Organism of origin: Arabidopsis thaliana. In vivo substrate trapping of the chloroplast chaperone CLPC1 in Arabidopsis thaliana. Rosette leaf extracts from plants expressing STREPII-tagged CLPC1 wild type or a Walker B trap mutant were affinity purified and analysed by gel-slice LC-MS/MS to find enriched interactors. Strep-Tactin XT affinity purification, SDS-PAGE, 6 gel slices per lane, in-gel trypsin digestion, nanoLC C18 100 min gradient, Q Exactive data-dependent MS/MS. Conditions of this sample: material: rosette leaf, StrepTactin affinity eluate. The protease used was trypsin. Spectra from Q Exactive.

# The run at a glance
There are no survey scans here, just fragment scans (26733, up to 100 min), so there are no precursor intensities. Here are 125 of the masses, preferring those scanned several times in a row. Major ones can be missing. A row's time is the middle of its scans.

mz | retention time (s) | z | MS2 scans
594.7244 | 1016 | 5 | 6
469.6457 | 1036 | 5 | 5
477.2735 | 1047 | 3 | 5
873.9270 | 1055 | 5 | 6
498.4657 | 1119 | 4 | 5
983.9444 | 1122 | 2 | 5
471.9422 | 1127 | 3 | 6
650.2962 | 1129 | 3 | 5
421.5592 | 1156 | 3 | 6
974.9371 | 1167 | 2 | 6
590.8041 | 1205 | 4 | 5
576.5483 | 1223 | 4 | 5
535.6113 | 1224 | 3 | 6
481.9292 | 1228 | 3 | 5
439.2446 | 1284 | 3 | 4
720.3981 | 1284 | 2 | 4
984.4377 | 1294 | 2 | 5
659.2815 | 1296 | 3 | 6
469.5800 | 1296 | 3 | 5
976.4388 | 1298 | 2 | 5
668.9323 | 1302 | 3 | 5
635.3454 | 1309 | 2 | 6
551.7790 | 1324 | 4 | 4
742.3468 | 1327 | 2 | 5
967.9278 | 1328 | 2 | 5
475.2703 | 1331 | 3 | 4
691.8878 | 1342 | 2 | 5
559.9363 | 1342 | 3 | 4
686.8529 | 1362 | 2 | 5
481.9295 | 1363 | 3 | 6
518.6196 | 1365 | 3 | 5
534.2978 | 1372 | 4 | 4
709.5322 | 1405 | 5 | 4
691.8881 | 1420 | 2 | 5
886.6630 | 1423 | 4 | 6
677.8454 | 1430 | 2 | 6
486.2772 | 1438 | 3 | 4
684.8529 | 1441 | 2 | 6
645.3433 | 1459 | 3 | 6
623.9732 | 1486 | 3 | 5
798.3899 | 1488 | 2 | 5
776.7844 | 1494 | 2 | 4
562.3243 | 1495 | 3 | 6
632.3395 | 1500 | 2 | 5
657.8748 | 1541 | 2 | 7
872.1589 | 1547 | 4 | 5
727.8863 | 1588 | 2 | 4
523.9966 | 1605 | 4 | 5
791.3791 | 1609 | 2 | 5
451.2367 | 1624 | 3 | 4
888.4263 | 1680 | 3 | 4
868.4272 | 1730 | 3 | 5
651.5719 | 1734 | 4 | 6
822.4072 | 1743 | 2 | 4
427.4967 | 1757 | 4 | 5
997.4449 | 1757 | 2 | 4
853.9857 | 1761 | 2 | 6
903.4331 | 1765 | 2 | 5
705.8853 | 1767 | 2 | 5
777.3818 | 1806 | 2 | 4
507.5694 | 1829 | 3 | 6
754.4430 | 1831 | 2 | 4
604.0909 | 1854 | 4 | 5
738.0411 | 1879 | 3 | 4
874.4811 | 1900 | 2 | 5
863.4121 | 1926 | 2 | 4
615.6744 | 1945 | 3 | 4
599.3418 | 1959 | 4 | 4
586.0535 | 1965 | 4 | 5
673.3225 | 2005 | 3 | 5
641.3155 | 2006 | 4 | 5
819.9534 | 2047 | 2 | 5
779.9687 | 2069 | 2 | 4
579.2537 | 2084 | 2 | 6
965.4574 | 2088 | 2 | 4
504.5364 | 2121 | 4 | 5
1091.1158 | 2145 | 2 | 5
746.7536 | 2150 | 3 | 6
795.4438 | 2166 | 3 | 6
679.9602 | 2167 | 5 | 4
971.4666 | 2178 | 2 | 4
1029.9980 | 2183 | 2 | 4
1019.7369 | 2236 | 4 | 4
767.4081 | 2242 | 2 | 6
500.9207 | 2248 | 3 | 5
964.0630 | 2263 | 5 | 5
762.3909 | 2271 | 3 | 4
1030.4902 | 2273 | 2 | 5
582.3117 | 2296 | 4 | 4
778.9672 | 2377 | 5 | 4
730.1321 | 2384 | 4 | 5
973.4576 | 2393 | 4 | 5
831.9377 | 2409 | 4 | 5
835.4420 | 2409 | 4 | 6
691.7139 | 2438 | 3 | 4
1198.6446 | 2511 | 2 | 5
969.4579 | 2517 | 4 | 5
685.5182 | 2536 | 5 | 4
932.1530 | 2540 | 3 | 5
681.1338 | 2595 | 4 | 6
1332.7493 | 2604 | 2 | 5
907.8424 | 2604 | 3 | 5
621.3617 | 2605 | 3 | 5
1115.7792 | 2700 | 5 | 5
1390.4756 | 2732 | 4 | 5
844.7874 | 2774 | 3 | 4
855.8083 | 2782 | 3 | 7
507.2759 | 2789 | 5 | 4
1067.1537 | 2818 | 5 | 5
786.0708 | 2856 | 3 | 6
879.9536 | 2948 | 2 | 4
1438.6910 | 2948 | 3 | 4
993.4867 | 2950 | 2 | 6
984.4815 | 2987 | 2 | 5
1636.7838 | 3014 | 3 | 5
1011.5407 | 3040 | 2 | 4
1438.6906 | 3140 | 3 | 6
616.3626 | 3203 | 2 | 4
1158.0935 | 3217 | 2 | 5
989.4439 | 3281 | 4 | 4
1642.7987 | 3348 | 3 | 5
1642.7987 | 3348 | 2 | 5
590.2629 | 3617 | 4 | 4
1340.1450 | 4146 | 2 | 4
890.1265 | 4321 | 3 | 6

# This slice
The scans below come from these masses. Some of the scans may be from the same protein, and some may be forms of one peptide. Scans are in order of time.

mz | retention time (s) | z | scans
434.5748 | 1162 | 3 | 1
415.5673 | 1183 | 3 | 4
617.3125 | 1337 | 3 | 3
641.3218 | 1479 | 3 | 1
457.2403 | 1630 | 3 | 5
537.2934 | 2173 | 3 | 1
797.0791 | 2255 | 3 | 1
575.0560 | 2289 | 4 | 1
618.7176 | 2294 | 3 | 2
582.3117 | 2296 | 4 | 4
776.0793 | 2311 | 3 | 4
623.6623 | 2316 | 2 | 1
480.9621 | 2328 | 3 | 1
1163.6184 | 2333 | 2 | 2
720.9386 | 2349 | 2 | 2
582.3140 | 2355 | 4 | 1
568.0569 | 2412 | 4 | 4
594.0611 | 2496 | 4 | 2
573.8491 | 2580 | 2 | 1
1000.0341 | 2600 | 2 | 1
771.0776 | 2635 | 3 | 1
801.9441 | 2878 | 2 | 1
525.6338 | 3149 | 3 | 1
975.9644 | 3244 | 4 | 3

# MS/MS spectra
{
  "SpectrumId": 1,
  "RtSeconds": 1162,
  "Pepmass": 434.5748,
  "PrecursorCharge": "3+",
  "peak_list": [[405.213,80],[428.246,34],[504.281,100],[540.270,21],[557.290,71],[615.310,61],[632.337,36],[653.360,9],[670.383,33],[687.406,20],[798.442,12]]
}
Fragment assignments: 405.21 is y3 +TER | 504.28 is y4 +V | 632.34 is y5 +Q | 428.25 is b3 +K[+57.0215]EI | 557.29 is b4 +E | 670.38 is b5 +L | 798.44 is b6 +Q | 615.31 is y5-NH3 | 540.27 is b4-NH3 | 653.36 is b5-NH3
Top candidate: K[+57.0215]EIELQVTER
Est. probability: 40%
Lower-ranked matches: [+57.0215]-KEIELQVTER 15%; KE[+57.0215]IELQVTER 10%; KEIE[+57.0215]LQVTER 5%
The doubt is over which residue is modified.

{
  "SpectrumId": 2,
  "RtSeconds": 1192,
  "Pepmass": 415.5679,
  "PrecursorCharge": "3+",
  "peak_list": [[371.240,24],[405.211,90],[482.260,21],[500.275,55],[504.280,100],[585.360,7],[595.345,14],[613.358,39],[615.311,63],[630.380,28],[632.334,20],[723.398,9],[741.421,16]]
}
Fragment assignments: 405.21 is y3 +TER | 504.28 is y4 +V | 632.33 is y5 +Q | 500.28 is b4 | 613.36 is b5 +L | 741.42 is b6 +Q | 615.31 is y5-NH3 | 482.26 is b4-H2O | 595.35 is b5-H2O | 585.36 is a5
Top candidate: KEIELQVTER
Est. probability: 90%
Lower-ranked matches: nothing close

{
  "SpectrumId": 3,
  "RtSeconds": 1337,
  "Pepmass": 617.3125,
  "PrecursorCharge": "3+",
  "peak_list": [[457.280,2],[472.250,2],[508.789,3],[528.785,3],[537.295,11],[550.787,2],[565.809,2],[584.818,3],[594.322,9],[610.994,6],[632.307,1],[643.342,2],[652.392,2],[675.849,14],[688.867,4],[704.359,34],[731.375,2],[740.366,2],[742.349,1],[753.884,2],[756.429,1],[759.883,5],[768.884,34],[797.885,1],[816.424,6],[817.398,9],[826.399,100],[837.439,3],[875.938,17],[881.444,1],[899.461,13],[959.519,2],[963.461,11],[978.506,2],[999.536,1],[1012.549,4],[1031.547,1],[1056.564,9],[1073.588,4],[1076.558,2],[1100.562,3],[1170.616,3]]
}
Fragment assignments: no ion series assigned
Top candidate: no confident match

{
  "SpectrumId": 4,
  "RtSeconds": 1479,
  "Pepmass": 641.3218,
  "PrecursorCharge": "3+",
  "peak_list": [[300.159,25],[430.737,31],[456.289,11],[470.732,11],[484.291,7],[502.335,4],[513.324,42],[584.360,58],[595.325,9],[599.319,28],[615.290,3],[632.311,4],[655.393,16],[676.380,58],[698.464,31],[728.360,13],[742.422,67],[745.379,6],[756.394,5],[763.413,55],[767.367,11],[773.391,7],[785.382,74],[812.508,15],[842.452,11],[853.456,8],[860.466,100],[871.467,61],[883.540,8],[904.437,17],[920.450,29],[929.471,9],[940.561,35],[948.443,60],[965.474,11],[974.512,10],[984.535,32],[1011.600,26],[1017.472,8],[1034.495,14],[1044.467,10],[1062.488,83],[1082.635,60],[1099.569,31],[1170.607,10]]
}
Fragment assignments: 456.29 is y4 | 676.38 is y6 +YG | 763.41 is y7 +S | 860.47 is y8 +P | 430.74 is y8++ | 974.51 is y9 +N | 484.29 is b4 | 599.32 is b5 +D | 300.16 is b5++ | 728.36 is b6 +E | 785.38 is b7 +G | 948.44 is b8 +Y | 1062.49 is b9 +N | 842.45 is y8-H2O | 767.37 is b7-H2O | 1044.47 is b9-H2O | 920.45 is a8 | 1034.50 is a9
Top candidate: ERVVDEGYNPSYGARPL
Est. probability: 99%
Lower-ranked matches: nothing close

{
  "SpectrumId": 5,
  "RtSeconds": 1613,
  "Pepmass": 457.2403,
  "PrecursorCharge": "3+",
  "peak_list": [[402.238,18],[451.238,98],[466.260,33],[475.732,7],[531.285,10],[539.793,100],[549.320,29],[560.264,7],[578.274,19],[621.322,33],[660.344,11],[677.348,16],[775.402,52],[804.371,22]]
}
Fragment assignments: 402.24 is y3 +LNR | 549.32 is y4 +F | 775.40 is y6 +PE | 466.26 is y7++ +R | 539.79 is y8++ +F | 621.32 is y9++ +Y | 660.34 is y5-H2O | 531.29 is y8-NH3++ | 578.27 is b4-NH3 | 804.37 is b6-NH3 | 475.73 is b7-H2O++ | 451.24 is p-H2O+++
Top candidate: QYFRPEFLNR
Est. probability: 99%
Lower-ranked matches: nothing close

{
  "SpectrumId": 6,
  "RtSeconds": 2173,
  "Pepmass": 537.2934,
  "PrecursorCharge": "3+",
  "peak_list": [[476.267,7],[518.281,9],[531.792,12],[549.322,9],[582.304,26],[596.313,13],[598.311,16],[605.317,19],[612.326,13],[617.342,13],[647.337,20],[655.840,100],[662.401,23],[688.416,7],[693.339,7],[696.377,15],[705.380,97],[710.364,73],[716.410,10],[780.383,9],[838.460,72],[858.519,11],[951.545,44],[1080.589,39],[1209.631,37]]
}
Fragment assignments: 582.30 is y4 | 710.36 is y5 +Q | 838.46 is y6 +K | 951.55 is y7 +L | 476.27 is y7++ | 1080.59 is y8 +E | 1209.63 is y9 +E | 605.32 is y9++ | 655.84 is y10++ +T | 705.38 is y11++ +V | 596.31 is b10++ | 693.34 is y5-NH3 | 531.79 is y8-H2O++ | 647.34 is y10-NH3++ | 696.38 is y11-H2O++
Top candidate: SLVTEELKQYFRP
Est. probability: 99%
Lower-ranked matches: nothing close

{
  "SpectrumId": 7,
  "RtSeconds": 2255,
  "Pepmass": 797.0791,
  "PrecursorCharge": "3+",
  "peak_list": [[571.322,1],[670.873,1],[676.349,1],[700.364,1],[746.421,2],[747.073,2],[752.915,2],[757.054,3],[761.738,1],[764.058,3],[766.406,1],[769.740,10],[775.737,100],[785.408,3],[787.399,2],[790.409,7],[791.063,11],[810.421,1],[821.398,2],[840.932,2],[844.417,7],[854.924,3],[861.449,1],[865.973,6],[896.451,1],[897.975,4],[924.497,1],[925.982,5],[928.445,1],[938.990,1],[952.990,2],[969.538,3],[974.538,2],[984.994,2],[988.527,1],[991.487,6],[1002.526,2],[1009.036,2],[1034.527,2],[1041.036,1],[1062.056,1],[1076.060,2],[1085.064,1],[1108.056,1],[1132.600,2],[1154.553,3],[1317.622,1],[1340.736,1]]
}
Fragment assignments: 810.42 is y6 | 897.98 is y14++ | 821.40 is b6 | 676.35 is b10++ | 790.41 is b12++ +LD | 854.92 is b13++ +E | 928.45 is b14++ +M[+15.9949] | 984.99 is b15++ +I | 1034.53 is b16++ +V | 1108.06 is b17++ +F | 746.42 is y6-CH4SO | 861.45 is y7-CH4SO | 974.54 is y8-CH4SO | 840.93 is y13-NH3++ | 865.97 is y14-CH4SO++ | 1041.04 is y16-NH3++ | 791.06 is p-H2O+++
Top candidate: QYFRPEFLNRLDEM[+15.9949]IVFR
Est. probability: 99%
Lower-ranked matches: nothing close

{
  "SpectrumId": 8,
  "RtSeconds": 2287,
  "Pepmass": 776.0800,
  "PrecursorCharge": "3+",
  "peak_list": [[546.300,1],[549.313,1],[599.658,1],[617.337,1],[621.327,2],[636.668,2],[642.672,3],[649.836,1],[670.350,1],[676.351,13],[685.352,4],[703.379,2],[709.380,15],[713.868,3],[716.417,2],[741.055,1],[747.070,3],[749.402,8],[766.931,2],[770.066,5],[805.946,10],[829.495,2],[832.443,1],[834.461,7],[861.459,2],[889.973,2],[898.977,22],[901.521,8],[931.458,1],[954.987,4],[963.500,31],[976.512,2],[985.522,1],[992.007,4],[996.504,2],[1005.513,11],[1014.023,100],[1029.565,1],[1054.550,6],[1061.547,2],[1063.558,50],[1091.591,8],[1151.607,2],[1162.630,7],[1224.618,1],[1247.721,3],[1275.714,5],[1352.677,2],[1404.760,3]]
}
Relative to scan 6, this peptide measures about 716.36 Da heavier. Shifted by that mass, divided by the ion's charge: that scan's y9++ to 963.50 (y14++ here), y10++ to 1014.02 (y15++ here), y11++ to 1063.56 (y16++ here).
Fragment assignments: 549.31 is y4 | 621.33 is y9++ | 685.35 is y10++ +Q | 749.40 is y11++ +K | 805.95 is y12++ +L | 898.98 is y13++ +E[+57.0215] | 963.50 is y14++ +E | 1014.02 is y15++ +T | 1063.56 is y16++ +V | 747.07 is y17+++ +L | 1061.55 is y8-NH3 | 1224.62 is y9-NH3 | 1352.68 is y10-NH3 | 676.35 is y10-H2O++ | 889.97 is y13-H2O++ | 954.99 is y14-NH3++ | 1005.51 is y15-NH3++ | 1054.55 is y16-H2O++
Top candidate: SLVTEE[+57.0215]LKQYFRPEFLNR
Est. probability: 70%
Lower-ranked matches: nothing close

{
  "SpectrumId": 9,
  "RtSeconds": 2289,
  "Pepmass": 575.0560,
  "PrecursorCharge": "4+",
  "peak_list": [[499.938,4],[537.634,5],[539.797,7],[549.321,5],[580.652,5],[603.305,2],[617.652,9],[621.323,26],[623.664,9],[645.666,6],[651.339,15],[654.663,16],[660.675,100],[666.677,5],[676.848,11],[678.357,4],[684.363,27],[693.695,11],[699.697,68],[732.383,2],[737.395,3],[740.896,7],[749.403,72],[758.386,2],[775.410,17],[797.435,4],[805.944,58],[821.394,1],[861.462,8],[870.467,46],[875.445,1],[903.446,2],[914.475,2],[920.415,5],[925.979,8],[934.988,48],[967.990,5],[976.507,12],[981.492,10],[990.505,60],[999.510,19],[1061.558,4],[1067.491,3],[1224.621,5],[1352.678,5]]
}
Against scan 5, this peptide measures about 927.50 Da heavier. Shared peaks include that scan's y4, y6, y8++ and y9++.
Fragment assignments: 549.32 is y4 | 678.36 is y5 +E | 775.41 is y6 +P | 539.80 is y8++ +FR | 621.32 is y9++ +Y | 749.40 is y11++ +KQ | 499.94 is y11+++ | 805.94 is y12++ +L | 537.63 is y12+++ | 870.47 is y13++ +E | 580.65 is y13+++ | 934.99 is y14++ +E | 623.66 is y14+++ | 999.51 is y15++ +T[+27.9949] | 666.68 is y15+++ | 699.70 is y16+++ +V | 737.40 is y17+++ +L | 758.39 is y6-NH3 | 914.48 is y7-NH3 | 1061.56 is y8-NH3 | 1224.62 is y9-NH3 | 1352.68 is y10-NH3 | 676.85 is y10-NH3++ | 740.90 is y11-NH3++ | 797.44 is y12-NH3++ | 861.46 is y13-H2O++ | 925.98 is y14-H2O++ | 990.51 is y15-H2O++
Top candidate: SLVT[+27.9949]EELKQYFRPEFLNR
Est. probability: 80%
Lower-ranked matches: nothing close

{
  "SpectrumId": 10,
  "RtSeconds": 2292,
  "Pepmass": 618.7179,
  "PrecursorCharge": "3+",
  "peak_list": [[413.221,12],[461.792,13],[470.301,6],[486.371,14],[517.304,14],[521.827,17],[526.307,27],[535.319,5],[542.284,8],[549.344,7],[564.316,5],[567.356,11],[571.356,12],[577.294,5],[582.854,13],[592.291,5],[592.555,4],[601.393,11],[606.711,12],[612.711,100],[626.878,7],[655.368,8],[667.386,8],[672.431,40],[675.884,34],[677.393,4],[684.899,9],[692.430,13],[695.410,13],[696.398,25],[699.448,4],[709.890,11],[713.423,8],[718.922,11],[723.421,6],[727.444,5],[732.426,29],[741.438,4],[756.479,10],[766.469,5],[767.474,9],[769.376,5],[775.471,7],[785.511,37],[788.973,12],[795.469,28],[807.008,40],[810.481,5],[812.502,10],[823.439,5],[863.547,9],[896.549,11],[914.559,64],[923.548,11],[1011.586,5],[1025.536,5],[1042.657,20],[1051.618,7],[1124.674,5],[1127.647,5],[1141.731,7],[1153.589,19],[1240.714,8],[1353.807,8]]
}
Fragment assignments: 486.37 is y4 | 601.39 is y5 +D | 672.43 is y6 +A | 785.51 is y7 +I | 914.56 is y8 +E | 1042.66 is y9 +K | 521.83 is y9++ | 1141.73 is y10 +V | 571.36 is y10++ | 692.43 is y12++ +LE | 756.48 is y13++ +K | 807.01 is y14++ +T | 863.55 is y15++ +L | 713.42 is b6 | 812.50 is b7 +V | 535.32 is b9++ +KE | 684.90 is b12++ +IAD | 741.44 is b13++ +I | 896.55 is y8-H2O | 626.88 is y11-H2O++ | 567.36 is b5-NH3 | 695.41 is b6-H2O | 696.40 is b6-NH3 | 795.47 is b7-NH3 | 923.55 is b8-NH3 | 461.79 is b8-H2O++ | 1051.62 is b9-H2O | 526.31 is b9-H2O++ | 582.85 is b10-H2O++ | 675.88 is b12-H2O++ | 732.43 is b13-H2O++ | 788.97 is b14-H2O++ | 612.71 is p-H2O+++ | 470.30 is internal KLEV
Top candidate: QLTKLEVKEIADILLK
Est. probability: 99%
Lower-ranked matches: nothing close

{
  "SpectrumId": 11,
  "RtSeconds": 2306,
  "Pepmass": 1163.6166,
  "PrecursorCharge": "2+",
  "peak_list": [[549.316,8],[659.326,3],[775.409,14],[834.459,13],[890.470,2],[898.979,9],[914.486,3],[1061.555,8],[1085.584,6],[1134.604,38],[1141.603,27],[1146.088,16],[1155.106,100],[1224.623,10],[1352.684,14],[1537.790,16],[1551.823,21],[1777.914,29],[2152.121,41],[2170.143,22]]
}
Fragment assignments: 549.32 is y4 | 775.41 is y6 +PE | 834.46 is y12++ | 898.98 is y13++ +E | 659.33 is b6 | 1085.58 is b9 +LK[+57.0215]Q | 1551.82 is b12 +YFR | 1777.91 is b14 +PE | 2152.12 is b17 +FLN | 914.49 is y7-NH3 | 1061.56 is y8-NH3 | 1224.62 is y9-NH3 | 1352.68 is y10-NH3 | 1537.79 is y11-NH3 | 890.47 is y13-NH3++ | 1155.11 is p-NH3++
Top candidate: SLVTEELK[+57.0215]QYFRPEFLNR
Est. probability: 40%
Lower-ranked matches: nothing close

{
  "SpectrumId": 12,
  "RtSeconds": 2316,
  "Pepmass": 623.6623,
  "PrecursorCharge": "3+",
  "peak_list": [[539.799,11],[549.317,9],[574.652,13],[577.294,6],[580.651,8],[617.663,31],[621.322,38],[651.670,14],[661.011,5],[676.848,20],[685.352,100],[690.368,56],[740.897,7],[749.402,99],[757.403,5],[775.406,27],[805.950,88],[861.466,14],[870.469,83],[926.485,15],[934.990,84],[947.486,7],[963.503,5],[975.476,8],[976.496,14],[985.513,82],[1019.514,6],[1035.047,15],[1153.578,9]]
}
Against scan 5, the neutral mass is about 499.27 Da heavier. Shared peaks include scan 5's y4, y6, y8++ and y9++.
Fragment assignments: 549.32 is y4 | 775.41 is y6 +PE | 539.80 is y8++ +FR | 621.32 is y9++ +Y | 685.35 is y10++ +Q | 749.40 is y11++ +K | 805.95 is y12++ +L | 870.47 is y13++ +E | 580.65 is y13+++ | 757.40 is y6-H2O | 676.85 is y10-NH3++ | 740.90 is y11-NH3++ | 861.47 is y13-H2O++ | 617.66 is p-H2O+++ | 934.99 is p++
Top candidate: EELKQYFRPEFLNR
Est. probability: 99%
Lower-ranked matches: nothing close

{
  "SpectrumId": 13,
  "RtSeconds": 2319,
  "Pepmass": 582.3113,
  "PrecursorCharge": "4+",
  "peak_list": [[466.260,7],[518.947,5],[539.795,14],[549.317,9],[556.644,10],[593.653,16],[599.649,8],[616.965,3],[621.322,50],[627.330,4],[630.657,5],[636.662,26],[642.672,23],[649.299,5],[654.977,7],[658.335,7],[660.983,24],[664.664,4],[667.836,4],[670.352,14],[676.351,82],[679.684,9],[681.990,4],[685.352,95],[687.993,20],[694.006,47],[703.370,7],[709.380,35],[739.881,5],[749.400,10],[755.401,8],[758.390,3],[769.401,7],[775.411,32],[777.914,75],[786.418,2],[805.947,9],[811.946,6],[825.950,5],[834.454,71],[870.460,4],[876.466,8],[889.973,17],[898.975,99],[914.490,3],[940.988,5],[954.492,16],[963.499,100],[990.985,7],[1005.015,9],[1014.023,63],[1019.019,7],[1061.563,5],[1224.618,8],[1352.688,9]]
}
Relative to scan 12, the neutral mass is about 457.25 Da heavier. Recurring here: scan 12's y4, y6, y8++, y9++ and y10++.
Fragment assignments: 549.32 is y4 | 775.41 is y6 +PE | 466.26 is y7++ +R | 539.80 is y8++ +F | 621.32 is y9++ +Y | 685.35 is y10++ +Q | 777.91 is y11++ +K[+57.0215] | 518.95 is y11+++ | 834.45 is y12++ +L | 556.64 is y12+++ | 898.98 is y13++ +E | 599.65 is y13+++ | 963.50 is y14++ +E | 642.67 is y14+++ | 1014.02 is y15++ +T | 676.35 is y15+++ | 709.38 is y16+++ +V | 758.39 is y6-NH3 | 914.49 is y7-NH3 | 1061.56 is y8-NH3 | 1224.62 is y9-NH3 | 1352.69 is y10-NH3 | 769.40 is y11-NH3++ | 825.95 is y12-NH3++ | 889.97 is y13-H2O++ | 1005.02 is y15-H2O++ | 954.49 is b15-NH3++
Top candidate: SLVTEELK[+57.0215]QYFRPEFLNR
Est. probability: 65%
Lower-ranked matches: SLVTEE[+57.0215]LKQYFRPEFLNR 5%
The doubt is over which residue is modified.

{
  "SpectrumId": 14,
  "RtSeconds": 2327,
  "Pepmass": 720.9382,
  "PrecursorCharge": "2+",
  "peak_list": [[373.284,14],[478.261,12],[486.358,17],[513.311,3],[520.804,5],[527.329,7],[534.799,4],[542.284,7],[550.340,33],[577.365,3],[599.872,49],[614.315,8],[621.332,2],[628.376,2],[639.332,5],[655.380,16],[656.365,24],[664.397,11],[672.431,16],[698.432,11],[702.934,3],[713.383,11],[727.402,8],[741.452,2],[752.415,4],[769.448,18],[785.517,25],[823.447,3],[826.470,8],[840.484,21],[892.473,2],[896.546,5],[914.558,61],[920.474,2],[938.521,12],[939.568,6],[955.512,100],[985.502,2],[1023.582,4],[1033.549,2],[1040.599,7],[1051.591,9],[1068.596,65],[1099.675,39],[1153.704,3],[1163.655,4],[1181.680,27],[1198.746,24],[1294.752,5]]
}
Compared with scan 10, the neutral mass is about 413.27 Da lighter. The peaks in common include scan 10's y6, y7 and y8. Shifted by that mass, divided by the ion's charge: scan 10's b12++ to 478.26 (b8++ here), b13++ to 534.80 (b9++ here).
Fragment assignments: 373.28 is y3 +LLK | 672.43 is y6 +ADI | 785.52 is y7 +I | 914.56 is y8 +E | 1099.68 is y9 +K[+57.0215] | 550.34 is y9++ | 1198.75 is y10 +V | 599.87 is y10++ | 664.40 is y11++ +E | 656.37 is b5 | 769.45 is b6 +I | 840.48 is b7 +A | 955.51 is b8 +D | 478.26 is b8++ | 1068.60 is b9 +I | 534.80 is b9++ | 1181.68 is b10 +L | 896.55 is y8-H2O | 639.33 is b5-NH3 | 752.42 is b6-NH3 | 741.45 is a6 | 1040.60 is a9
Top candidate: LEVK[+57.0215]EIADILLK
Est. probability: 75%
Lower-ranked matches: nothing close

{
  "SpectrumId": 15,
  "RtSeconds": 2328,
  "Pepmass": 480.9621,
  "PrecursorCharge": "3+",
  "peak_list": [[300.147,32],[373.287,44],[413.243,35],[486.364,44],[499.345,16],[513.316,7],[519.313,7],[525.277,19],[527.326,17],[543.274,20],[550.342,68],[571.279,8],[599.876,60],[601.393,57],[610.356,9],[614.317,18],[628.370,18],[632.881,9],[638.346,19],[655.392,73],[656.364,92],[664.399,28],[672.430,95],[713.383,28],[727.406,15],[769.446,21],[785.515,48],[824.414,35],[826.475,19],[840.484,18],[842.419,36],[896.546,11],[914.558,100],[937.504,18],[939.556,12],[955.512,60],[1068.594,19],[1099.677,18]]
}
Compared with scan 10, the neutral mass is about 413.27 Da lighter. The peaks in common include scan 10's y4, y5, y6, y7 and y8.
Fragment assignments: 486.36 is y4 | 601.39 is y5 +D | 672.43 is y6 +A | 785.52 is y7 +I | 914.56 is y8 +E | 1099.68 is y9 +K[+57.0215] | 550.34 is y9++ | 599.88 is y10++ +V | 664.40 is y11++ +E | 527.33 is b4 | 656.36 is b5 +E | 769.45 is b6 +I | 840.48 is b7 +A | 955.51 is b8 +D | 1068.59 is b9 +I | 896.55 is y8-H2O | 638.35 is b5-H2O | 937.50 is b8-H2O | 628.37 is a5 | 413.24 is internal IADI
Top candidate: LEVK[+57.0215]EIADILLK
Est. probability: 90%
Lower-ranked matches: nothing close

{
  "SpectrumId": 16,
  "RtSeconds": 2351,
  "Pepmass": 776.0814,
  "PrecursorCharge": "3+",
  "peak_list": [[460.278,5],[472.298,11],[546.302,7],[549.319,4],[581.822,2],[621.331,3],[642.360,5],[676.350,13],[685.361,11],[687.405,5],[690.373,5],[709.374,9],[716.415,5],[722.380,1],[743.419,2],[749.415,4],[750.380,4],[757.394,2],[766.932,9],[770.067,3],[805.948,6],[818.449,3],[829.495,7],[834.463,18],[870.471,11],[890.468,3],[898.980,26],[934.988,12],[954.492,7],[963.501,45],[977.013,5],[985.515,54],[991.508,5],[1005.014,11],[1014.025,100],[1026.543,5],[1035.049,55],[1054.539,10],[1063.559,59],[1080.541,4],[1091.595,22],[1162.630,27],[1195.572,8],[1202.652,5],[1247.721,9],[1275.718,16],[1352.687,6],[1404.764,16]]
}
Fragment assignments: 549.32 is y4 | 621.33 is y9++ | 685.36 is y10++ +Q | 805.95 is y12++ +LK | 898.98 is y13++ +E[+57.0215] | 963.50 is y14++ +E | 1014.03 is y15++ +T | 1063.56 is y16++ +V | 709.37 is y16+++ | 1352.69 is y10-NH3 | 676.35 is y10-H2O++ | 890.47 is y13-NH3++ | 1005.01 is y15-H2O++ | 954.49 is b15-NH3++
Top candidate: SLVTEE[+57.0215]LKQYFRPEFLNR
Est. probability: 35%
Lower-ranked matches: SLVTEELK[+57.0215]QYFRPEFLNR 15%; SLVTE[+57.0215]ELKQYFRPEFLNR 10%; [+57.0215]-SLVTEELKQYFRPEFLNR 10%
The doubt is over which residue is modified.

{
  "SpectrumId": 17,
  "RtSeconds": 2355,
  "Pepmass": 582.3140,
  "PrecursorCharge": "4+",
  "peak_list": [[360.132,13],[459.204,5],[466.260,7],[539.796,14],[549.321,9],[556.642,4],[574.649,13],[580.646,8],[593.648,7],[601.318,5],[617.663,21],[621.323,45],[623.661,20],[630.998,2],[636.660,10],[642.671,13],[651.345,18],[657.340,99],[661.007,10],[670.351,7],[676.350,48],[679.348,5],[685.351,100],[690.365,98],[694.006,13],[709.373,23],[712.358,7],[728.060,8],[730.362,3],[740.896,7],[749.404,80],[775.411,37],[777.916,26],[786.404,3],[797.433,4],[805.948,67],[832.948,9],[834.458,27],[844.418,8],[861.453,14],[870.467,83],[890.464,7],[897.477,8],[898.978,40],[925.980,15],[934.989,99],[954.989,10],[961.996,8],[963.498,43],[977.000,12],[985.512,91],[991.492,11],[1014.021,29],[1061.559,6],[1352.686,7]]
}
Fragment assignments: no ion series assigned
Top candidate: unknown

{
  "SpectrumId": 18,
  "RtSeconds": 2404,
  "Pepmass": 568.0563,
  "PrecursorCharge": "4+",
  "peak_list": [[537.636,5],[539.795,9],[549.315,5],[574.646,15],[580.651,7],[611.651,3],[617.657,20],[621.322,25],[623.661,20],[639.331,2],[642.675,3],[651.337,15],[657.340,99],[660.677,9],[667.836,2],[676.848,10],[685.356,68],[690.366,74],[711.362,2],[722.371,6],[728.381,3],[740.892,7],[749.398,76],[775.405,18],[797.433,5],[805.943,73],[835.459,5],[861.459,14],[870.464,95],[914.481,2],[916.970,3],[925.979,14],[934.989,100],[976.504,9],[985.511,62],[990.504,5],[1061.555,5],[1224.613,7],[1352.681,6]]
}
Against scan 12, this peptide measures about 400.23 Da heavier. Shared peaks include scan 12's y6, y8++, y9++, y10++, y11++, y12++, y13++ and y13+++.
Fragment assignments: 549.32 is y4 | 775.41 is y6 +PE | 539.80 is y8++ +FR | 621.32 is y9++ +Y | 685.36 is y10++ +Q | 749.40 is y11++ +K | 805.94 is y12++ +L | 537.64 is y12+++ | 870.46 is y13++ +E | 580.65 is y13+++ | 934.99 is y14++ +E | 623.66 is y14+++ | 985.51 is y15++ +T | 657.34 is y15+++ | 690.37 is y16+++ +V | 914.48 is y7-NH3 | 1061.56 is y8-NH3 | 1224.61 is y9-NH3 | 1352.68 is y10-NH3 | 676.85 is y10-NH3++ | 740.89 is y11-NH3++ | 797.43 is y12-NH3++ | 861.46 is y13-H2O++ | 976.50 is y15-H2O++ | 925.98 is b15-NH3++
Top candidate: SLVTEELKQYFRPEFLNR
Est. probability: 99%
Lower-ranked matches: nothing close

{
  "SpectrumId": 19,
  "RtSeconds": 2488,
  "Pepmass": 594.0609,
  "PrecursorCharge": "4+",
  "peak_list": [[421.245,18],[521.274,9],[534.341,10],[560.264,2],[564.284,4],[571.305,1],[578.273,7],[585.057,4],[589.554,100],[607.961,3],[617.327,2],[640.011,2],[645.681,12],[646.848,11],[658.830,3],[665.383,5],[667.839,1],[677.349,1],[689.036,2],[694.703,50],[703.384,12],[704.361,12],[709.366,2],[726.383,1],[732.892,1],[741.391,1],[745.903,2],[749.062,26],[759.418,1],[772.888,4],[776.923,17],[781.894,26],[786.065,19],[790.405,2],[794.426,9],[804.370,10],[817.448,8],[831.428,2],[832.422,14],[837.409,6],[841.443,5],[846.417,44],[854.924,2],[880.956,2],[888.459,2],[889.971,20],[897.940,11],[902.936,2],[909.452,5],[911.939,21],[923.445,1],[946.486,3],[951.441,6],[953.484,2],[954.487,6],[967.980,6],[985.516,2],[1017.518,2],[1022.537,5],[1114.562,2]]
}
Relative to scan 7, the neutral mass is about 16.00 Da lighter. Recurring here: scan 7's b12++ and b13++. Shifted by that mass, divided by the ion's charge: scan 7's y6 to 794.43, y14++ to 889.97.
Fragment assignments: 534.34 is y4 | 665.38 is y5 +M | 794.43 is y6 +E | 909.45 is y7 +D | 1022.54 is y8 +L | 646.85 is y10++ +NR | 703.38 is y11++ +L | 776.92 is y12++ +F | 841.44 is y13++ +E | 889.97 is y14++ +P | 645.68 is y15+++ +R | 694.70 is y16+++ +F | 749.06 is y17+++ +Y | 732.89 is b11++ | 790.41 is b12++ +D | 854.92 is b13++ +E | 880.96 is y14-H2O++ | 1114.56 is y17-NH3++ | 578.27 is b4-NH3 | 804.37 is b6-NH3 | 951.44 is b7-NH3 | 667.84 is b10-NH3++ | 781.89 is b12-NH3++ | 846.42 is b13-NH3++ | 911.94 is b14-NH3++ | 967.98 is b15-H2O++ | 1017.52 is b16-H2O++ | 589.55 is p-H2O++++
Top candidate: QYFRPEFLNRLDEMIVFR
Est. probability: 99%
Lower-ranked matches: nothing close

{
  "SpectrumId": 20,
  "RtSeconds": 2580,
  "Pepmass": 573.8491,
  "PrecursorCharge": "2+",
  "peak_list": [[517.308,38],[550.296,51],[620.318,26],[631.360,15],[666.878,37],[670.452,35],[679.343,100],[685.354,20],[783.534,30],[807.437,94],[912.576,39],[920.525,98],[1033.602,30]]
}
Fragment assignments: 550.30 is y4 | 679.34 is y5 +E | 807.44 is y6 +K | 920.53 is y7 +L | 1033.60 is y8 +L | 517.31 is y8++
Top candidate: ILLKEVFER
Est. probability: 99%
Lower-ranked matches: nothing close

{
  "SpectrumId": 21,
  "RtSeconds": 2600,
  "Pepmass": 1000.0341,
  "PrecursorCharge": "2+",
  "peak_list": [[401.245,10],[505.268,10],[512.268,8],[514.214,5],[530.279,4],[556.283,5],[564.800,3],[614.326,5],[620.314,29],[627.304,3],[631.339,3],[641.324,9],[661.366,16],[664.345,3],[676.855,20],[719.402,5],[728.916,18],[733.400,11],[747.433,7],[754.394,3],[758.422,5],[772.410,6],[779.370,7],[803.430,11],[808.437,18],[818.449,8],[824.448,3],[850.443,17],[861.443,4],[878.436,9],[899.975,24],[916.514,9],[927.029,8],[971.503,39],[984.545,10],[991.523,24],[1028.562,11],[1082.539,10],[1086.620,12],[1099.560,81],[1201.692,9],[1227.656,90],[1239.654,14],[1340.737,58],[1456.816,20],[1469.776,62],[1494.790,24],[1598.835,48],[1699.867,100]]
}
Against scan 18, the neutral mass is about 270.14 Da lighter. Shifted by that mass, divided by the ion's charge: that scan's y6 to 505.27 (y4 here), y11++ to 614.33 (y9++ here), y15++ to 850.44 (y13++ here).
Fragment assignments: 505.27 is y4 | 661.37 is y5 +R | 808.44 is y6 +F | 971.50 is y7 +Y | 1099.56 is y8 +Q | 1227.66 is y9 +K | 614.33 is y9++ | 1340.74 is y10 +L | 1469.78 is y11 +E | 1598.84 is y12 +E | 1699.87 is y13 +T | 850.44 is y13++ | 899.98 is y14++ +V | 401.25 is b4 | 530.28 is b5 +E | 772.41 is b7 +EL | 1028.56 is b9 +KQ | 1494.79 is b12 +YFR | 1082.54 is y8-NH3 | 512.27 is b5-H2O | 641.32 is b6-H2O | 754.39 is b7-H2O | 991.52 is p-NH3++
Top candidate: SLVTEELKQYFRPEFL
Est. probability: 99%
Lower-ranked matches: nothing close

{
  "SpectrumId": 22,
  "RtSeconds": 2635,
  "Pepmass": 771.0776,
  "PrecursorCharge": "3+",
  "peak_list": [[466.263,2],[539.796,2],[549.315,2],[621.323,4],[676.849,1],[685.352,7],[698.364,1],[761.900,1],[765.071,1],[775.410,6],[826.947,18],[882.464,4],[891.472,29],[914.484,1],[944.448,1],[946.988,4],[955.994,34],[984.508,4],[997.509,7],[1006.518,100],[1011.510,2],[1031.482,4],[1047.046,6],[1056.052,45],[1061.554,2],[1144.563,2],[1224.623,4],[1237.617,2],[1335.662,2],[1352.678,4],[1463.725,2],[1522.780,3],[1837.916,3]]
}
Compared with scan 18, the neutral mass is about 42.01 Da heavier. The peaks in common include that scan's y4, y6, y8++, y9++ and y10++. Moved by the same mass, divided by the ion's charge: that scan's y12++ to 826.95, y13++ to 891.47, y14++ to 955.99, y15++ to 1006.52.
Fragment assignments: 549.32 is y4 | 775.41 is y6 +PE | 466.26 is y7++ +R | 539.80 is y8++ +F | 621.32 is y9++ +Y | 685.35 is y10++ +Q | 826.95 is y12++ +LK[+42.0106] | 891.47 is y13++ +E | 955.99 is y14++ +E | 1006.52 is y15++ +T | 1056.05 is y16++ +V | 914.48 is y7-NH3 | 1061.55 is y8-NH3 | 1224.62 is y9-NH3 | 1352.68 is y10-NH3 | 676.85 is y10-NH3++ | 1522.78 is y11-NH3 | 761.90 is y11-NH3++ | 882.46 is y13-H2O++ | 997.51 is y15-H2O++ | 1047.05 is y16-H2O++ | 765.07 is p-H2O+++
Top candidate: SLVTEELK[+42.0106]QYFRPEFLNR
Est. probability: 99%
Lower-ranked matches: nothing close

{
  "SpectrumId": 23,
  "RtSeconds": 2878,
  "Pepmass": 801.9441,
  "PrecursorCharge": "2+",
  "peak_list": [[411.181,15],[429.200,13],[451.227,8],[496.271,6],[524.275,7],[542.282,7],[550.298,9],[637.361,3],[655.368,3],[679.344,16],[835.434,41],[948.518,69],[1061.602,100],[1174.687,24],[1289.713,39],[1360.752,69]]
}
Fragment assignments: 451.23 is y3 +FER | 550.30 is y4 +V | 679.34 is y5 +E | 835.43 is y6 +K[+27.9949] | 948.52 is y7 +L | 1061.60 is y8 +L | 1174.69 is y9 +I | 1289.71 is y10 +D | 1360.75 is y11 +A | 429.20 is b4 | 542.28 is b5 +I | 655.37 is b6 +L | 524.28 is b5-H2O | 637.36 is b6-H2O
Top candidate: EIADILLK[+27.9949]EVFER
Est. probability: 90%
Lower-ranked matches: nothing close

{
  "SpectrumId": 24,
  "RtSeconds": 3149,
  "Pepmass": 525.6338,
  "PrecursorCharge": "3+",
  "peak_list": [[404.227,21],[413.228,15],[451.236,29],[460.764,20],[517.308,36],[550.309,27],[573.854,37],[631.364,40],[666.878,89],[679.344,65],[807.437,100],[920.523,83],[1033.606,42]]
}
Against scan 23, the neutral mass is about 27.99 Da lighter. Shared peaks include that scan's y3, y4 and y5. Shifted by that mass: scan 23's y6 to 807.44, y7 to 920.52, y8 to 1033.61.
Fragment assignments: 451.24 is y3 +FER | 550.31 is y4 +V | 679.34 is y5 +E | 807.44 is y6 +K | 404.23 is y6++ | 920.52 is y7 +L | 460.76 is y7++ | 1033.61 is y8 +L | 517.31 is y8++ | 573.85 is y9++ +I | 631.36 is y10++ +D | 666.88 is y11++ +A
Top candidate: EIADILLKEVFER
Est. probability: 99%
Lower-ranked matches: nothing close

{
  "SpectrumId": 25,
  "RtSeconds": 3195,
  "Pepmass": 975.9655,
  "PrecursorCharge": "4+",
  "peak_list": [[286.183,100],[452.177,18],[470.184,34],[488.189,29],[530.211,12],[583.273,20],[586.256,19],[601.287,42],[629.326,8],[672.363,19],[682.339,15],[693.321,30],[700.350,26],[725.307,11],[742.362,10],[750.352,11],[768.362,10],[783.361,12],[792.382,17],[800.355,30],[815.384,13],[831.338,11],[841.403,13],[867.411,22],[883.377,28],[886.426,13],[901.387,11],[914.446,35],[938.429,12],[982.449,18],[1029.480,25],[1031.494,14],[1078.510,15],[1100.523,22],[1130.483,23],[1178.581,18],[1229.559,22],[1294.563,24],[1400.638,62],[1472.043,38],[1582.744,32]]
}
Fragment assignments: 286.18 is y3 +PVA | 488.19 is b5 | 601.29 is b6 +I | 700.35 is b7 +V | 815.38 is b8 +D | 914.45 is b9 +V | 1029.48 is b10 +D | 1100.52 is b11 +A | 1229.56 is b12 +E | 1400.64 is b14 +GN | 841.40 is y8-NH3 | 470.18 is b5-H2O | 583.27 is b6-H2O | 682.34 is b7-H2O | 1582.74 is b16-H2O | 672.36 is a7
Top candidate: EGDSVIVDVDAEGNVTVLNGGSGTPTTSLEEQEDSLPVA
Est. probability: 60%
Lower-ranked matches: nothing close

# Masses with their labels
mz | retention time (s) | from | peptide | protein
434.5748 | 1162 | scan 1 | K[+57.0215]EIELQVTER (only a guess) | CLPC1 (or a close relative), if the peptide is right
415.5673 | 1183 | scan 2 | KEIELQVTER | CLPC1 (or a close relative)
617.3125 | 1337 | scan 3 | unknown | -
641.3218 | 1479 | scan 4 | ERVVDEGYNPSYGARPL | CLPC1
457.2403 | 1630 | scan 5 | QYFRPEFLNR | CLPC1 (or a close relative)
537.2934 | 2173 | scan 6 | SLVTEELKQYFRP | CLPC1 (or a close relative)
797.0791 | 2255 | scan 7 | QYFRPEFLNRLDEM[+15.9949]IVFR | CLPC1 (or a close relative)
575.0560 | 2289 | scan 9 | SLVT[+27.9949]EELKQYFRPEFLNR (uncertain) | CLPC1 (or a close relative), if the peptide is right
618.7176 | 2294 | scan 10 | QLTKLEVKEIADILLK | CLPC1
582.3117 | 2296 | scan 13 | SLVTEELK[+57.0215]QYFRPEFLNR (uncertain) | CLPC1 (or a close relative), if the peptide is right
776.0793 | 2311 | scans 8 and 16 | SLVTEE[+57.0215]LKQYFRPEFLNR (uncertain) | CLPC1 (or a close relative), if the peptide is right
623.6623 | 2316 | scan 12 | EELKQYFRPEFLNR | CLPC1 (or a close relative)
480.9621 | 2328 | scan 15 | LEVK[+57.0215]EIADILLK | CLPC1
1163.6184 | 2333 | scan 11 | SLVTEELK[+57.0215]QYFRPEFLNR (only a guess) | CLPC1 (or a close relative), if the peptide is right
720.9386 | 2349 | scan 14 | LEVK[+57.0215]EIADILLK (uncertain) | CLPC1, if the peptide is right
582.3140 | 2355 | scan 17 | unknown | -
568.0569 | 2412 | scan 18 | SLVTEELKQYFRPEFLNR | CLPC1 (or a close relative)
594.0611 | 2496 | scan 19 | QYFRPEFLNRLDEMIVFR | CLPC1 (or a close relative)
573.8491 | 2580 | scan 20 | ILLKEVFER | CLPC1
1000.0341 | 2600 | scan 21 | SLVTEELKQYFRPEFL | CLPC1 (or a close relative)
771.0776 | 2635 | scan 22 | SLVTEELK[+42.0106]QYFRPEFLNR | CLPC1 (or a close relative)
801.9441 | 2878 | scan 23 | EIADILLK[+27.9949]EVFER | CLPC1
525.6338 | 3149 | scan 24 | EIADILLKEVFER | CLPC1
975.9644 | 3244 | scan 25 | EGDSVIVDVDAEGNVTVLNGGSGTPTTSLEEQEDSLPVA (uncertain) | CLPC1, if the peptide is right

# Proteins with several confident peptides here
- Scans 2, 4, 5, 6, 7, 10, 12, 15, 18, 19, 20, 21, 22, 23 and 24: 12 peptides of Chaperone protein ClpC1, chloroplastic (CLPC1, Q9FI56). These scans cover residues 790-836, 840-849 and 852-868 of its 929 residues. 7 of the peptides could also come from a close relative. Scans 1, 8, 9, 11, 13, 14, 16 and 25 may belong here too.